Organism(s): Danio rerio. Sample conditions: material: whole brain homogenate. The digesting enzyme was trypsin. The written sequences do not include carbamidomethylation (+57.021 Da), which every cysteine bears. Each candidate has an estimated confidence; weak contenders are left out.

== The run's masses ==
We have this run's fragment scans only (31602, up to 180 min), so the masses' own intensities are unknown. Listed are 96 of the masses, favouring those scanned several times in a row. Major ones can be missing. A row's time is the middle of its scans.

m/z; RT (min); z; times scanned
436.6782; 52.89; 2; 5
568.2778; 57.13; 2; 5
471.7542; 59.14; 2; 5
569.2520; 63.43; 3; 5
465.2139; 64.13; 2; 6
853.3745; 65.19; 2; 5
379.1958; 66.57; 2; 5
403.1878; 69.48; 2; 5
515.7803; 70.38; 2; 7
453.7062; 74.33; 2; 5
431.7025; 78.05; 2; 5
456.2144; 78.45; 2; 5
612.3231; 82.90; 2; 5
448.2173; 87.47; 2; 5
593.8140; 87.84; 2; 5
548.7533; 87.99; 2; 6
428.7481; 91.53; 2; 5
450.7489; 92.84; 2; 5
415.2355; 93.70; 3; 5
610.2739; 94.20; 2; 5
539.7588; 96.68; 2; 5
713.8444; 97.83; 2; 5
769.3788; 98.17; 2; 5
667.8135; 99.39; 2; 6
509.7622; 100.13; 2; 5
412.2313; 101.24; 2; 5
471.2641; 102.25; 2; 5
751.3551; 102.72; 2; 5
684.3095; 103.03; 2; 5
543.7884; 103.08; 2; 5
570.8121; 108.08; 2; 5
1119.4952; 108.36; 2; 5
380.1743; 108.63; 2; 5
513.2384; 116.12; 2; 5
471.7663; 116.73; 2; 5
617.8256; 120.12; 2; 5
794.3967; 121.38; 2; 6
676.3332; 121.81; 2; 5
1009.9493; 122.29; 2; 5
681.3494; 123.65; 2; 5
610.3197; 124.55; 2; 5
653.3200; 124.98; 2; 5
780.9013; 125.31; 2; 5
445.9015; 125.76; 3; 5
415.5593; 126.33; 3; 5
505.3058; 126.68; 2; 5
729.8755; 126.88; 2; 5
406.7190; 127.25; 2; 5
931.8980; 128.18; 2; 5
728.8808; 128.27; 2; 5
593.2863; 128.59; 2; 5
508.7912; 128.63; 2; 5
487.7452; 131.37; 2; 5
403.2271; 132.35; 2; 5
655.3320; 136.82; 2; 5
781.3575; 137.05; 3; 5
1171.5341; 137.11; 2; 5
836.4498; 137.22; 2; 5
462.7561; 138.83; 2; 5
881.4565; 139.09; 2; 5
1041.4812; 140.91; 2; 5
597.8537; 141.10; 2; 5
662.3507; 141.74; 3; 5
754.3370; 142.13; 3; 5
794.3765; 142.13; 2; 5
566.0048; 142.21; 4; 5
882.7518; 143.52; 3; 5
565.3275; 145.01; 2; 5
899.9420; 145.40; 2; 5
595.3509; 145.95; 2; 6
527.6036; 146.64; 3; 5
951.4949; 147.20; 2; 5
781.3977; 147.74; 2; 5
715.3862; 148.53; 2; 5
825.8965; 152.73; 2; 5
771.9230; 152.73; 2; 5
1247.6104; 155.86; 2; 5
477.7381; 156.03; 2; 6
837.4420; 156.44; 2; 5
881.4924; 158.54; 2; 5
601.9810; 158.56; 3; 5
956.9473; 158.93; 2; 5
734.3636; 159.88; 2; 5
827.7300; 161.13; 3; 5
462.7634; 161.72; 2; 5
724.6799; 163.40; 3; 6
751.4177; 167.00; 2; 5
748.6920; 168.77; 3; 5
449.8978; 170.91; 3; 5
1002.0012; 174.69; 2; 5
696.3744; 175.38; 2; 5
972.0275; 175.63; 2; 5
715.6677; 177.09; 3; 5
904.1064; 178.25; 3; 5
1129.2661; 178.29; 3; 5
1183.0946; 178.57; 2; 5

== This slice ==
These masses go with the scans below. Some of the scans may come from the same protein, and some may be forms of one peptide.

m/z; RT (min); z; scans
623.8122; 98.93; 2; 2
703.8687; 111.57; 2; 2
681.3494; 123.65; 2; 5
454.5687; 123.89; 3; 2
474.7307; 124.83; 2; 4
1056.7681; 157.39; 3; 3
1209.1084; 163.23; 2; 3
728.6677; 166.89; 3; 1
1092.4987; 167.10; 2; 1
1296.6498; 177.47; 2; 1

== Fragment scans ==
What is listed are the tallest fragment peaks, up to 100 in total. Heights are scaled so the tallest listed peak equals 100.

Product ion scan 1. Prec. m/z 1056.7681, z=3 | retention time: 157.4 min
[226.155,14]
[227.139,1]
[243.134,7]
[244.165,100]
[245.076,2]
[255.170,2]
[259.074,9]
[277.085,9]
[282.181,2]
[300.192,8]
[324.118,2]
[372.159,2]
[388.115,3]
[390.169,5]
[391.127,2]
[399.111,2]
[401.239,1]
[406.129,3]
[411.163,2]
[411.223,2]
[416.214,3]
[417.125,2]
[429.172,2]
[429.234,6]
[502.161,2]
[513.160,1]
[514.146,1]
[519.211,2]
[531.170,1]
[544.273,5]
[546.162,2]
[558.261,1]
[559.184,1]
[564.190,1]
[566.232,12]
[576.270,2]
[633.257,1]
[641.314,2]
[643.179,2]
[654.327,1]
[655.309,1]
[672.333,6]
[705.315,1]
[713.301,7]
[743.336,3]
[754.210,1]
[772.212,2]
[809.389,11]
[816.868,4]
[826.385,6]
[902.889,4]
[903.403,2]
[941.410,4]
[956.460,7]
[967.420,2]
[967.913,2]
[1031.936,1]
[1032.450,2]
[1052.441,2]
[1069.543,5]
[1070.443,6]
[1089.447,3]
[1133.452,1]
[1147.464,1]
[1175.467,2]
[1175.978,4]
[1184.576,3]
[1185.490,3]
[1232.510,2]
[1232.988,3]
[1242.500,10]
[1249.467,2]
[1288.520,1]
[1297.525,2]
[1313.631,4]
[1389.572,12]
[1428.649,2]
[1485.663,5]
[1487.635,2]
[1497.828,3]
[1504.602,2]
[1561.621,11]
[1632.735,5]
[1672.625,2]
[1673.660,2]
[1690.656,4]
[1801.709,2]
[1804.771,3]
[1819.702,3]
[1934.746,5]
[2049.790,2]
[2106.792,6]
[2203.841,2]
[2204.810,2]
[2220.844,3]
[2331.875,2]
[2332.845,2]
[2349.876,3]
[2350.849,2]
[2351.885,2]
Proposed peptides: {"SVIEM(ox)ENGDDEEGDFGDEDLFHQQGDPK": "99%"}
Protein: Lamin-B2 (lmnb2, B3DFN3)
Peak assignments: {"y2-H2O": 226.155, "y2-NH3": 227.139, "internal IE": 243.134, "y2": 244.165, "internal DE": 245.076, "internal EM(ox)-H2O": 259.074, "internal EM(ox)": 277.085, "b3-H2O": 282.181, "b3": 300.192, "internal IEM(ox)-H2O": 372.159, "internal EM(ox)E-H2O": 388.115, "internal IEM(ox)": 390.169, "internal M(ox)EN": 391.127, "a4": 401.239, "internal EM(ox)E": 406.129, "b4-H2O": 411.223, "y4": 416.214, "internal GDDE": 417.125, "internal QQGD": 429.172, "b4": 429.234, "internal IEM(ox)E": 519.211, "y5": 544.273, "b5-H2O": 558.261, "b5": 576.270, "b6-CH4SO": 641.314, "y6-H2O": 654.327, "y6-NH3": 655.309, "y6": 672.333, "b6": 705.315, "y13 2+": 743.336, "y7": 809.389, "y14 2+": 816.868, "y16 2+": 902.889, "y8": 956.460, "y17 2+": 967.420, "y17 2+ iso1": 967.913, "y18 2+": 1031.936, "y9": 1069.543, "y19 2+": 1089.447, "y21 2+": 1175.467, "y21 2+ iso1": 1175.978, "y10": 1184.576, "y22 2+": 1232.510, "y12": 1428.649, "y13": 1485.663, "y14": 1632.735, "y16": 1804.771}

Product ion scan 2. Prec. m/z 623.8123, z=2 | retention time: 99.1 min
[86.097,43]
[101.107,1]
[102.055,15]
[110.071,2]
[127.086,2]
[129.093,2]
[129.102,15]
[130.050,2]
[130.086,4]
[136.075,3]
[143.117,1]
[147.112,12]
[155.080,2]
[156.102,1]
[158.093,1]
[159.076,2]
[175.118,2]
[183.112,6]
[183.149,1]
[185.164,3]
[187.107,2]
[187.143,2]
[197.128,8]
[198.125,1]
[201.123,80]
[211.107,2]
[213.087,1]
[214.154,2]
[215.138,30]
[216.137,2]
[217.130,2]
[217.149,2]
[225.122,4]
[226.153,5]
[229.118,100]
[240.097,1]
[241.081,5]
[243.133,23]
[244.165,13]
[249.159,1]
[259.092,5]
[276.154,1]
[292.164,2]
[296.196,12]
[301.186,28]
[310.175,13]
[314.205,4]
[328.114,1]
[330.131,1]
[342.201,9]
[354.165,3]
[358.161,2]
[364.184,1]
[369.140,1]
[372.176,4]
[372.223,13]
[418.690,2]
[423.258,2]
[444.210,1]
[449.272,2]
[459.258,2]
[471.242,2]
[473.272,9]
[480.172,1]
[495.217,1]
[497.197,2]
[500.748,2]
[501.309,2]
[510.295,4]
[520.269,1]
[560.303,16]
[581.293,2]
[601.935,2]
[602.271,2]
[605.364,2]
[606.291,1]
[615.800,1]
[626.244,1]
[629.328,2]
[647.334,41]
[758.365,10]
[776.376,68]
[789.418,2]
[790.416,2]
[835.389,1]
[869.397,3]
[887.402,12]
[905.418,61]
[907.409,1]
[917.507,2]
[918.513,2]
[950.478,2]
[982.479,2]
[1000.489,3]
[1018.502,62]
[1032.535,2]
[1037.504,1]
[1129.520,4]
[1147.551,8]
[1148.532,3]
Proposed peptides: {"VELEESSTAGPK": "99%"}
Protein: Lamin-B2 (lmnb2, B3DFN3)
Peak assignments: {"imm(L/I)": 86.097, "imm(K)": 101.107, "imm(E)": 102.055, "internal GP-CO": 127.086, "y1-H2O": 129.102, "y1-NH3": 130.086, "y1": 147.112, "internal GP": 155.080, "a2": 201.123, "b2-H2O": 211.107, "internal EL-CO": 215.138, "internal EL-H2O": 225.122, "y2-H2O": 226.153, "b2": 229.118, "internal EE-H2O": 241.081, "internal EL": 243.133, "y2": 244.165, "internal EE": 259.092, "y3": 301.186, "a3": 314.205, "b3": 342.201, "internal ELE-H2O": 354.165, "internal ELE": 372.176, "y4": 372.223, "y9-H2O 2+": 444.210, "b4": 471.242, "y5": 473.272, "y10-H2O 2+": 500.748, "y6": 560.303, "y7-H2O": 629.328, "y7": 647.334, "y8-H2O": 758.365, "y8": 776.376, "y9-H2O": 887.402, "y9": 905.418, "y10-H2O": 1000.489, "y10": 1018.502, "y11": 1147.551}

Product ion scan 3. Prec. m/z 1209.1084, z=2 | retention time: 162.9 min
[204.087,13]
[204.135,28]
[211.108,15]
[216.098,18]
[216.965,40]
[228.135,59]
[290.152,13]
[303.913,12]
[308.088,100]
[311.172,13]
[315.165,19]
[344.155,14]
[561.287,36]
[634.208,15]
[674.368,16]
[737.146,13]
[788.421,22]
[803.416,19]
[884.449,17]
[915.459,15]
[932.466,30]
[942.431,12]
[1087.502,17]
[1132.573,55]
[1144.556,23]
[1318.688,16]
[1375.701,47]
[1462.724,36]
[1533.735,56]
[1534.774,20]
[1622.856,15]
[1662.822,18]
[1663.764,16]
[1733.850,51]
Proposed peptides: {"VQISQQAEASGSVSIEEIDLEGK": "99%"}
Protein: Lamin-B2 (lmnb2, B3DFN3)
Peak assignments: {"y2": 204.135, "b2-NH3": 211.108, "internal SQ": 216.098, "b2": 228.135, "y3-H2O": 315.165, "internal SQQ": 344.155, "y5": 561.287, "y6": 674.368, "y7": 803.416, "b8": 884.449, "y8": 932.466, "y10": 1132.573, "y12": 1318.688, "y13": 1375.701, "y14": 1462.724, "y16": 1662.822, "y17": 1733.850}

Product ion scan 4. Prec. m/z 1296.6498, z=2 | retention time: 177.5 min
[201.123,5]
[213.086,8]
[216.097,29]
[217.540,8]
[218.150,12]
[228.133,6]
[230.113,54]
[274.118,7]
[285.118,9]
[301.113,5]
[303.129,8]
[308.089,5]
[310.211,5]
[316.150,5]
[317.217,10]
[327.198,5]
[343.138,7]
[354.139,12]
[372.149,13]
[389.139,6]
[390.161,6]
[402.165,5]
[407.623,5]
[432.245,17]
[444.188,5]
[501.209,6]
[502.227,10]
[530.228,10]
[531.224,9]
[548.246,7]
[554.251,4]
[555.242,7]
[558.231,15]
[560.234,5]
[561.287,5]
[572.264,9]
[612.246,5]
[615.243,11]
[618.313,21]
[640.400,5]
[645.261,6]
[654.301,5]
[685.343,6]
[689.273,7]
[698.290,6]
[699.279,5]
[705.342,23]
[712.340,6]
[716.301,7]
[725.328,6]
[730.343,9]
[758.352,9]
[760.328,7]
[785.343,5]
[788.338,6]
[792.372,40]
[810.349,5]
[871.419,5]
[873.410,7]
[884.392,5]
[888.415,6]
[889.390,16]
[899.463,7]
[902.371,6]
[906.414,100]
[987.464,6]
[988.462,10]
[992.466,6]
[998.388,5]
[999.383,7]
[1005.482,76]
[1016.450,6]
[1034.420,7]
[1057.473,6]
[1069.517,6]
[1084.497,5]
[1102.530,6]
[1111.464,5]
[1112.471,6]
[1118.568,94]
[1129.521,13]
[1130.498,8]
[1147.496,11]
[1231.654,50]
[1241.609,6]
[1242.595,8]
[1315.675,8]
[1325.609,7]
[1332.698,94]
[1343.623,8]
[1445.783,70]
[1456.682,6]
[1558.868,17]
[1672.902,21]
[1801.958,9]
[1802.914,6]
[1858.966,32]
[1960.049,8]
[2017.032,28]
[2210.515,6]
Proposed peptides: {"SQSSWGTGENILTLLVNSSGEDVAK": "99%"}
Protein: Lamin-B2 (lmnb2, B3DFN3)
Peak assignments: {"y2-NH3": 201.123, "b2": 216.097, "y2": 218.150, "internal NI": 228.133, "internal SW": 274.118, "b3-H2O": 285.118, "internal GEN": 301.113, "b3": 303.129, "y3": 317.217, "b4-H2O": 372.149, "b4": 390.161, "y4": 432.245, "b5-H2O": 558.231, "y5": 561.287, "y6": 618.313, "y7": 705.342, "b7-H2O": 716.301, "y8": 792.372, "y9-NH3": 889.390, "b9-H2O": 902.371, "y9": 906.414, "y10-H2O": 987.464, "y10-NH3": 988.462, "y10": 1005.482, "b10": 1034.420, "y11": 1118.568, "b11": 1147.496, "y12": 1231.654, "y13-NH3": 1315.675, "y13": 1332.698, "b13-H2O": 1343.623, "y14": 1445.783, "y15": 1558.868, "y16": 1672.902, "y17": 1801.958, "y18": 1858.966, "y20": 2017.032}

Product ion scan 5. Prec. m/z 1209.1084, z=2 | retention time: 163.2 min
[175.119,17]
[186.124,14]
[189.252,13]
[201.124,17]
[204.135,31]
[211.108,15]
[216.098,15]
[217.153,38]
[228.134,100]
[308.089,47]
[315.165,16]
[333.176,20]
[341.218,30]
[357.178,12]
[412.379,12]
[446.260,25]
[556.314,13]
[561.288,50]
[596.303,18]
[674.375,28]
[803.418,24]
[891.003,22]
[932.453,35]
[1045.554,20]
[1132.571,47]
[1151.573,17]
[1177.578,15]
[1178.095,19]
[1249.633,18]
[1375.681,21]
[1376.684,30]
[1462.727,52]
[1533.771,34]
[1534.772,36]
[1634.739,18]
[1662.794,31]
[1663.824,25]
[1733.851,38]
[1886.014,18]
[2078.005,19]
The same precursor as scan 3 and at about the same time. The peaks in common include scan 3's y6, y7, y8, y10, y13, y14, y16 and y17.
Proposed peptides: {"VQISQQAEASGSVSIEEIDLEGK": "99%"}
Protein: Lamin-B2 (lmnb2, B3DFN3)
Peak assignments: {"y2-H2O": 186.124, "internal IS": 201.124, "y2": 204.135, "b2-NH3": 211.108, "internal SQ": 216.098, "b2": 228.134, "y3-H2O": 315.165, "y3": 333.176, "b3": 341.218, "y4": 446.260, "b5": 556.314, "y5": 561.288, "y6": 674.375, "y7": 803.418, "y8": 932.453, "y9": 1045.554, "y10": 1132.571, "y13": 1375.681, "y13 iso1": 1376.684, "y14": 1462.727, "y15": 1533.771, "y15 iso1": 1534.772, "y16": 1662.794, "y17": 1733.851}

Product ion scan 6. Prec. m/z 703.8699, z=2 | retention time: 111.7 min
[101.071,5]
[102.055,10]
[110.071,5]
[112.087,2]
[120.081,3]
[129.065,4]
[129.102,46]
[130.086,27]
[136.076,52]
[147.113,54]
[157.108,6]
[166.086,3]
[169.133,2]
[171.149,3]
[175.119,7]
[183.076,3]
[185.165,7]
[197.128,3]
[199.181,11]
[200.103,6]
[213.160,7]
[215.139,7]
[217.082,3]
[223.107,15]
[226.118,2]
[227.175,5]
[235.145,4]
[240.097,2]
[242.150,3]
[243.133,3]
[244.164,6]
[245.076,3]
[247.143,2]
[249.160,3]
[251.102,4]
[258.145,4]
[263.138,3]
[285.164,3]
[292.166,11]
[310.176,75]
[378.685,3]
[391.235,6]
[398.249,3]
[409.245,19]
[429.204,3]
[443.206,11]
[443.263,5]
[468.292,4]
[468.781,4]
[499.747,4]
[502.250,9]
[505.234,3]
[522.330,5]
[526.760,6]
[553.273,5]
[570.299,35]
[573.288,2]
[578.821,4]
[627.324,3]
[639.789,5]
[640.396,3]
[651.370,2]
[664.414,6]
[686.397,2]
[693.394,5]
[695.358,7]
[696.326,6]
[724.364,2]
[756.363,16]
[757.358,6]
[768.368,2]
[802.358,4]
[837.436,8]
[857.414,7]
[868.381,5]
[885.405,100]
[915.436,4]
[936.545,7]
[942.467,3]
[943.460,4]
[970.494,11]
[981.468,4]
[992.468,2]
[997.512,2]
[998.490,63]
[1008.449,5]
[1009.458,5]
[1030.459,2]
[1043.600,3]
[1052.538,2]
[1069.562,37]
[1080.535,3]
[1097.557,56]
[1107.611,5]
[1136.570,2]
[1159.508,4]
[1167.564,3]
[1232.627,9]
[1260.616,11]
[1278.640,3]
Proposed peptides: {"RQIGDGEEIVYK": "99%"}
Protein: Lamin-B2 (lmnb2, B3DFN3)
Peak assignments: {"imm(Q)": 101.071, "imm(E)": 102.055, "imm(R-NH3)": 112.087, "y1-H2O": 129.102, "y1-NH3": 130.086, "imm(Y)": 136.076, "y1": 147.113, "internal IV-CO": 185.165, "internal IV": 213.160, "internal EI-CO": 215.139, "internal VY-CO": 235.145, "internal QI": 242.150, "internal EI": 243.133, "internal VY": 263.138, "b2": 285.164, "y2-H2O": 292.166, "y2": 310.176, "b7 2+": 378.685, "y3-H2O": 391.235, "b3": 398.249, "y3": 409.245, "b8 2+": 443.206, "b9 2+": 499.747, "y4": 522.330, "b5-NH3": 553.273, "b5": 570.299, "b6": 627.324, "y5": 651.370, "precursor-NH3 2+": 695.358, "b7": 756.363, "y7": 837.436, "a8": 857.414, "b8-NH3": 868.381, "b8": 885.405, "a9": 970.494, "b9-NH3": 981.468, "b9": 998.490, "a10": 1069.562, "b10-NH3": 1080.535, "b10": 1097.557, "a11": 1232.627, "b11": 1260.616}

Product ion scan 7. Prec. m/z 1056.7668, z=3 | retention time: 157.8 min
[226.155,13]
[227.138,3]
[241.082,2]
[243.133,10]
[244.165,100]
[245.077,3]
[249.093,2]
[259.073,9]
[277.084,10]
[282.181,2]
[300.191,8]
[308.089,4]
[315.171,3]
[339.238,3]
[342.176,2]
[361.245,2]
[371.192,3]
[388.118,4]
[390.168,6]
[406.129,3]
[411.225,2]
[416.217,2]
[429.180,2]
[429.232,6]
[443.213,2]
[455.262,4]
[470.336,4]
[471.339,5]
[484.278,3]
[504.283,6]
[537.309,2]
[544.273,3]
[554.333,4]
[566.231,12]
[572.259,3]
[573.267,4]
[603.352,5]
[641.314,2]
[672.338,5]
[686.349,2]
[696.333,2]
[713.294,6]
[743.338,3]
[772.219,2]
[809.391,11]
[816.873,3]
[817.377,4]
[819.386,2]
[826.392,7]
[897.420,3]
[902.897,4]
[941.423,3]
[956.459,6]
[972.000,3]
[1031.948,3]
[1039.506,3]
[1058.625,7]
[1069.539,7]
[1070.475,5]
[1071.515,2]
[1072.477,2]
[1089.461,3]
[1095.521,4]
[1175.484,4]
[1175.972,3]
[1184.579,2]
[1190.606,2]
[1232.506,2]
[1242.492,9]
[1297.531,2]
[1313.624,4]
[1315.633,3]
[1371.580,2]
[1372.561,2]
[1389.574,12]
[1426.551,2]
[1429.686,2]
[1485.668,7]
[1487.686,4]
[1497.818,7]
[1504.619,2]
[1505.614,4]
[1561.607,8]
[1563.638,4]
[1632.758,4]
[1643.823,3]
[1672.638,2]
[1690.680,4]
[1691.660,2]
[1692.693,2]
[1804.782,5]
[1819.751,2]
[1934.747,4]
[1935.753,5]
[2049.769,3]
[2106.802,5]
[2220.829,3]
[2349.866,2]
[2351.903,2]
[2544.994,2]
The same precursor as scan 1 and at about the same time. Shared peaks include scan 1's y14, y14 2+, y16, y16 2+, y18 2+, y19 2+, y21 2+ and y22 2+.
Proposed peptides: {"SVIEM(ox)ENGDDEEGDFGDEDLFHQQGDPK": "99%"}
Protein: Lamin-B2 (lmnb2, B3DFN3)
Peak assignments: {"y2-H2O": 226.155, "y2-NH3": 227.138, "y2": 244.165, "b3-H2O": 282.181, "b3": 300.191, "internal EM(ox)E-H2O": 388.118, "internal IEM(ox)": 390.168, "internal EM(ox)E": 406.129, "b4-H2O": 411.225, "y4": 416.217, "b4": 429.232, "y5": 544.273, "b6-CH4SO": 641.314, "y6": 672.338, "y13 2+": 743.338, "y7": 809.391, "y14 2+": 816.873, "y14 2+ iso1": 817.377, "y16 2+": 902.897, "y8": 956.459, "y18 2+": 1031.948, "y9": 1069.539, "y19 2+": 1089.461, "y21 2+": 1175.484, "y10": 1184.579, "y22 2+": 1232.506, "y11": 1313.624, "y25-NH3 2+": 1426.551, "y13": 1485.668, "y14": 1632.758, "y16": 1804.782}

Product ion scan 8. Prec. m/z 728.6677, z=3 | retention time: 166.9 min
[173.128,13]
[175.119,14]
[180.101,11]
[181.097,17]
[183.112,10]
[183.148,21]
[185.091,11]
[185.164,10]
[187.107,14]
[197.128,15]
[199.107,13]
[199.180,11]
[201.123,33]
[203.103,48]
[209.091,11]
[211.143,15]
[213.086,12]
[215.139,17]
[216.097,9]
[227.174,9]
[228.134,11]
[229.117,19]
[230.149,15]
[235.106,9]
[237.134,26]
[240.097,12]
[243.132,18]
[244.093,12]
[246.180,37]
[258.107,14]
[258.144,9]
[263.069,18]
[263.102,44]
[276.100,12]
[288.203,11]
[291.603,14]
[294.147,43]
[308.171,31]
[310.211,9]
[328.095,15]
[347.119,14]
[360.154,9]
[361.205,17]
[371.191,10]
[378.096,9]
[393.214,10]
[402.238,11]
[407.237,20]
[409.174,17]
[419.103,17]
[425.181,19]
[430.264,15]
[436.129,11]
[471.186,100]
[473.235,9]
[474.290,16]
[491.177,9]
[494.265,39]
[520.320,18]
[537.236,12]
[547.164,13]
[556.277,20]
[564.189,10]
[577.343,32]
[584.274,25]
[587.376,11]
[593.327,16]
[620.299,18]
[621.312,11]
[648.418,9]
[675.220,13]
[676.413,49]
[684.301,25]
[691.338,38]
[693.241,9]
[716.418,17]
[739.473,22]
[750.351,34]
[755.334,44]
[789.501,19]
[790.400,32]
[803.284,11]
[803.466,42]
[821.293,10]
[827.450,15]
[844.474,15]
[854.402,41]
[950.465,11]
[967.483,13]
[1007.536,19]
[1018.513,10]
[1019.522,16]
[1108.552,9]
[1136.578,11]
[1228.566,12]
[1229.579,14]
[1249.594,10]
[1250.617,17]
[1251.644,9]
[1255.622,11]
Proposed peptides: {"ECM(ox)QQQLNEYQELLDVK": "90%"}
Protein: Lamin-B2 (lmnb2, B3DFN3)
Peak assignments: {"y2": 246.180, "y3": 361.205, "b3-H2O": 419.103, "y4": 474.290, "b4-H2O": 547.164, "y5": 587.376, "b5-H2O": 675.220, "b5": 693.241, "y6": 716.418, "b6-H2O": 803.284, "b6": 821.293, "y7-NH3": 827.450, "y7": 844.474, "y8": 1007.536, "y9": 1136.578, "y10": 1250.617}
Another precursor seems to contribute: EPFDIVAFQDM(ox)K, 2+, precursor 728.34. Ions: y2 294.147, y3 409.174, y5 684.301, y6 755.334, y7 854.402, y8 967.483, y10 1229.579

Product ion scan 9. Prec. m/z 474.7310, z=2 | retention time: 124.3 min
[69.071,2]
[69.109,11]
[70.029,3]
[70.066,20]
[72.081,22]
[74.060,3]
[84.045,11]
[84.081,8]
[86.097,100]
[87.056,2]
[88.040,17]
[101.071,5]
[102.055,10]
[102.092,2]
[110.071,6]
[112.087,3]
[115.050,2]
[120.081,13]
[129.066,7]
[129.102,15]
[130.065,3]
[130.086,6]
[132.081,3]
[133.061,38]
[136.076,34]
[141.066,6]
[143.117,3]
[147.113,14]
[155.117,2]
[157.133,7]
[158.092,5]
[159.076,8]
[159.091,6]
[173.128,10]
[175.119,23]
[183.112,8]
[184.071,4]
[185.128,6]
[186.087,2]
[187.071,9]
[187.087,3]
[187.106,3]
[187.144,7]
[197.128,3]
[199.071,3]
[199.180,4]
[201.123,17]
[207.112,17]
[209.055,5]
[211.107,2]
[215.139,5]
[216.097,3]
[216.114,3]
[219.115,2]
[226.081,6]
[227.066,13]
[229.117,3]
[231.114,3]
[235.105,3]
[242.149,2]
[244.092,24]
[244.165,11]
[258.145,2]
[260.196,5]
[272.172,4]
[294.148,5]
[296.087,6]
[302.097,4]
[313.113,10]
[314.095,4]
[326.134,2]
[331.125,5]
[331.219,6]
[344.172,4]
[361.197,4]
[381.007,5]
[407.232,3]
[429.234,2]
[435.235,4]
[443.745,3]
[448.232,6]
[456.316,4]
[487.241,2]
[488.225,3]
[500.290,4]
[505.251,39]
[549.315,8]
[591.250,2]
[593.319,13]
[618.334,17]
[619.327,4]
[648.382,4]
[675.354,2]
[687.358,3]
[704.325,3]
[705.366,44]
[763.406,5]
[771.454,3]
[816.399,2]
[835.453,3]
Proposed peptides: {"DQSLGSWR": "99%"}
Protein: Lamin-B2 (lmnb2, B3DFN3)
Peak assignments: {"imm(Q-NH3)": 84.045, "imm(L/I)": 86.097, "a1": 88.040, "imm(Q)": 101.071, "imm(R-NH3)": 112.087, "y1-NH3": 158.092, "imm(W)": 159.091, "y1": 175.119, "a2": 216.097, "b2-H2O": 226.081, "b2-NH3": 227.066, "b2": 244.092, "internal SLG": 258.145, "b3-H2O": 313.113, "b3-NH3": 314.095, "b3": 331.125, "y2-NH3": 344.172, "y2": 361.197, "y3": 448.232, "y4-H2O": 487.241, "y4-NH3": 488.225, "y4": 505.251, "y5": 618.334, "y6-H2O": 687.358, "y6": 705.366, "y7-NH3": 816.399}

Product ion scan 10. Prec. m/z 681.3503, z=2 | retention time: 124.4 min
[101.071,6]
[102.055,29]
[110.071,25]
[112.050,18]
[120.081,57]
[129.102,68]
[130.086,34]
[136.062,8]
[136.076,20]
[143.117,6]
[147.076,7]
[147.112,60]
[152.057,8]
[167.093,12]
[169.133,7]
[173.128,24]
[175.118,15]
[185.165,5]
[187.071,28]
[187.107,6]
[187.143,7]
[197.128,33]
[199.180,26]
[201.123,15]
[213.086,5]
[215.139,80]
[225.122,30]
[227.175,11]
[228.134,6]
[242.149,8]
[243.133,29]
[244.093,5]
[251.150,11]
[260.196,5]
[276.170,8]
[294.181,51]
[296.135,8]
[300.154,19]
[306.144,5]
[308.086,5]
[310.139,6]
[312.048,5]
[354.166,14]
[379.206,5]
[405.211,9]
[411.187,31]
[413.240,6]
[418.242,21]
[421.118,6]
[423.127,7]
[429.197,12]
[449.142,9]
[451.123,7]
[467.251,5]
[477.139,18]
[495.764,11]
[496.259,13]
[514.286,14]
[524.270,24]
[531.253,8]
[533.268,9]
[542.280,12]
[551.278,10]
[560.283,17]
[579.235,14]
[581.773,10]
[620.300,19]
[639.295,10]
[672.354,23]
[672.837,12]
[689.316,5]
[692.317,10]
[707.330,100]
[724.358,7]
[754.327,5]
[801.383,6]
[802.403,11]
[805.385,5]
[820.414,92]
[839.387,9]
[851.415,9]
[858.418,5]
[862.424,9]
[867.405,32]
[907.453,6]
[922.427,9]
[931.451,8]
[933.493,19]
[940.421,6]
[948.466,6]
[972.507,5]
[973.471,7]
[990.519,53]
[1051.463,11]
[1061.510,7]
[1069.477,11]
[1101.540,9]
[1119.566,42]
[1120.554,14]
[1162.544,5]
Proposed peptides: {"ELEGLLSSDRDK": "99%"}
Protein: Lamin-B2 (lmnb2, B3DFN3)
Peak assignments: {"a1": 102.055, "y1-H2O": 129.102, "y1-NH3": 130.086, "y1": 147.112, "internal LS-CO": 173.128, "internal EG": 187.071, "internal LL-CO": 199.180, "internal LS": 201.123, "a2": 215.139, "b2-H2O": 225.122, "internal LL": 227.175, "b2": 243.133, "internal LEG": 300.154, "y6 2+": 354.166, "b4-H2O": 411.187, "internal LEGL": 413.240, "y3": 418.242, "b4": 429.197, "y8 2+": 467.251, "y9 2+": 495.764, "a5": 514.286, "b5-H2O": 524.270, "y4": 533.268, "b5": 542.280, "y10-H2O 2+": 551.278, "y10 2+": 560.283, "y5": 620.300, "precursor-NH3 2+": 672.837, "y6-H2O": 689.316, "y6": 707.330, "y7-H2O": 802.403, "y7": 820.414, "y8": 933.493, "y9-H2O": 972.507, "y9": 990.519, "y10-H2O": 1101.540, "y10": 1119.566}

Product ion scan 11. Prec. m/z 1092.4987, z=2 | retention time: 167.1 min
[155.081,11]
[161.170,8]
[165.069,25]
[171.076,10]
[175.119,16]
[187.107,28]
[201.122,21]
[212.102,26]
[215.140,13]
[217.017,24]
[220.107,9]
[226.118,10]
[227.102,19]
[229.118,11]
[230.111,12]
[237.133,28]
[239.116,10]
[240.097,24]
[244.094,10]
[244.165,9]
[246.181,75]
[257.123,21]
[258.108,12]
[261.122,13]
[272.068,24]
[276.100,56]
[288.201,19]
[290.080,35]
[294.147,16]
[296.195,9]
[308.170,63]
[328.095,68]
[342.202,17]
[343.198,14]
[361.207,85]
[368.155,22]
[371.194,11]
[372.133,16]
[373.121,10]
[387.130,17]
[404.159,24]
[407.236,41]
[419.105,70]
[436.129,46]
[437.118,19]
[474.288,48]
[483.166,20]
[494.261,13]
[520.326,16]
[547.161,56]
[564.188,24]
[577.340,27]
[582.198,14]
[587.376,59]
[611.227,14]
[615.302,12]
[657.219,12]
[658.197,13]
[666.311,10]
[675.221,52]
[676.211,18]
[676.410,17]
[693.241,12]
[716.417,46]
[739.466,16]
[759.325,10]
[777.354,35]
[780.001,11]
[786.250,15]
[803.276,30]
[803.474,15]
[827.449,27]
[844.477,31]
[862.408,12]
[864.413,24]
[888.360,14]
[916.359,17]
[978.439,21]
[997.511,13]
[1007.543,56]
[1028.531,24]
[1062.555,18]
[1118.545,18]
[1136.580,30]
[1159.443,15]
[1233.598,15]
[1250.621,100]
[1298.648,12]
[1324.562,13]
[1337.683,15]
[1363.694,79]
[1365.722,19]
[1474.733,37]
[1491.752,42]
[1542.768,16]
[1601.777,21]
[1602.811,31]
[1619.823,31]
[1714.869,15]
The same neutral mass as scan 8, at another charge and at about the same time. Recurring here: that scan's y3, y4, y5, y6, y7, y8, y9 and y10.
Proposed peptides: {"ECM(ox)QQQLNEYQELLDVK": "99%"}
Protein: Lamin-B2 (lmnb2, B3DFN3)
Peak assignments: {"internal LD-CO": 201.122, "internal LD": 229.118, "internal QE-CO": 230.111, "internal QE-H2O": 240.097, "internal NE": 244.094, "y2": 246.181, "internal QQ": 257.123, "internal QE": 258.108, "b2-H2O": 272.068, "internal M(ox)Q": 276.100, "b2": 290.080, "internal LLD": 342.202, "y3-H2O": 343.198, "y3": 361.207, "internal QEL": 371.194, "internal M(ox)QQ": 404.159, "b3-H2O": 419.105, "internal CM(ox)Q": 436.129, "b3": 437.118, "y4": 474.288, "b4-H2O": 547.161, "internal CM(ox)QQ": 564.188, "y5": 587.376, "b5-H2O": 675.221, "b5-NH3": 676.211, "y6": 716.417, "b6-H2O": 803.276, "y7-NH3": 827.449, "y7": 844.477, "b7-H2O": 916.359, "y8": 1007.543, "y9": 1136.580, "b9-H2O": 1159.443, "y10-NH3": 1233.598, "y10": 1250.621, "y11": 1363.694, "y12-NH3": 1474.733, "y12": 1491.752, "y13-NH3": 1602.811, "y13": 1619.823}

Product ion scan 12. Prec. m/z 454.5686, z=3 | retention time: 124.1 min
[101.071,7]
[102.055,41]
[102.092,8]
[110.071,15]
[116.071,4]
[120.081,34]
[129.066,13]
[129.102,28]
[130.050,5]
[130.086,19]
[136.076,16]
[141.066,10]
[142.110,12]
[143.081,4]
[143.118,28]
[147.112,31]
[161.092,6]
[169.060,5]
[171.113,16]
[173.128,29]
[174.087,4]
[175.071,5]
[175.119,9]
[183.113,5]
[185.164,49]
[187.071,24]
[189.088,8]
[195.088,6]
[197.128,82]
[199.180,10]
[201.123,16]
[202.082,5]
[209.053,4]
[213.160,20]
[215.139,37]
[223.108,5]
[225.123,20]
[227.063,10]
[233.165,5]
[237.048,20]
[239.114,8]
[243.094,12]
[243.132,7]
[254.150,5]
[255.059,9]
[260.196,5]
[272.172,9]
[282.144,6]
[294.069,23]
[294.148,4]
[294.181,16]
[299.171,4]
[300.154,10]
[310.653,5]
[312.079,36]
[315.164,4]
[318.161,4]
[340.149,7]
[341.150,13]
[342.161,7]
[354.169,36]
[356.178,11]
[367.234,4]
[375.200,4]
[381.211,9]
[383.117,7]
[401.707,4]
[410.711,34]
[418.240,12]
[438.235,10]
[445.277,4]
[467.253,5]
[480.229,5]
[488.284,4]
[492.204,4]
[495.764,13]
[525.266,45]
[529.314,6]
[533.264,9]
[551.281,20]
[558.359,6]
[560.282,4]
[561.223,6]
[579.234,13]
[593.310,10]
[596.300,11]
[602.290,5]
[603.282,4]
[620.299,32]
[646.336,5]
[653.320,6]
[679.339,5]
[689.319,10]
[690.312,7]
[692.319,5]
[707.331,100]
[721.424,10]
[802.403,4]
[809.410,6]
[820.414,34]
Same neutral mass as scan 10, in a different charge state and at about the same time. The peaks in common include scan 10's y4, y5, y6, y6 2+, y7, y8 2+, y9 2+ and y10 2+.
Proposed peptides: {"ELEGLLSSDRDK": "99%"}
Protein: Lamin-B2 (lmnb2, B3DFN3)
Peak assignments: {"a1": 102.055, "y1-H2O": 129.102, "y1-NH3": 130.086, "y1": 147.112, "a2": 215.139, "b2-H2O": 225.123, "b2": 243.132, "internal LEG-H2O": 282.144, "internal LEG": 300.154, "y5 2+": 310.653, "y6 2+": 354.169, "y7-H2O 2+": 401.707, "y7 2+": 410.711, "y3": 418.240, "y8 2+": 467.253, "y9 2+": 495.764, "y4": 533.264, "y10-H2O 2+": 551.281, "y10 2+": 560.282, "y5-H2O": 602.290, "y5": 620.299, "y6-H2O": 689.319, "y6": 707.331, "y7-H2O": 802.403, "y7": 820.414}

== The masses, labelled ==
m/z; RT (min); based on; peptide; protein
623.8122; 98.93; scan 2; VELEESSTAGPK; lmnb2
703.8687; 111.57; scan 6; RQIGDGEEIVYK; lmnb2
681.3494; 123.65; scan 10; ELEGLLSSDRDK; lmnb2
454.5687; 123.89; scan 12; ELEGLLSSDRDK; lmnb2
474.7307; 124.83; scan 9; DQSLGSWR; lmnb2
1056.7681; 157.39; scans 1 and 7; SVIEM(ox)ENGDDEEGDFGDEDLFHQQGDPK; lmnb2
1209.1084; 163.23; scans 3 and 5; VQISQQAEASGSVSIEEIDLEGK; lmnb2
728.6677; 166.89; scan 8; ECM(ox)QQQLNEYQELLDVK; lmnb2
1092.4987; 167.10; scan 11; ECM(ox)QQQLNEYQELLDVK; lmnb2
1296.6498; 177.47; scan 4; SQSSWGTGENILTLLVNSSGEDVAK; lmnb2

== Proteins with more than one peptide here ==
- Scans 1, 2, 3, 4, 5, 6, 7, 8, 9, 10, 11 and 12: 8 peptides of Lamin-B2 (lmnb2, B3DFN3). These scans cover residues 317-328, 345-361, 416-450, 461-468, 471-482, 516-540 and 546-573 of its 583 residues.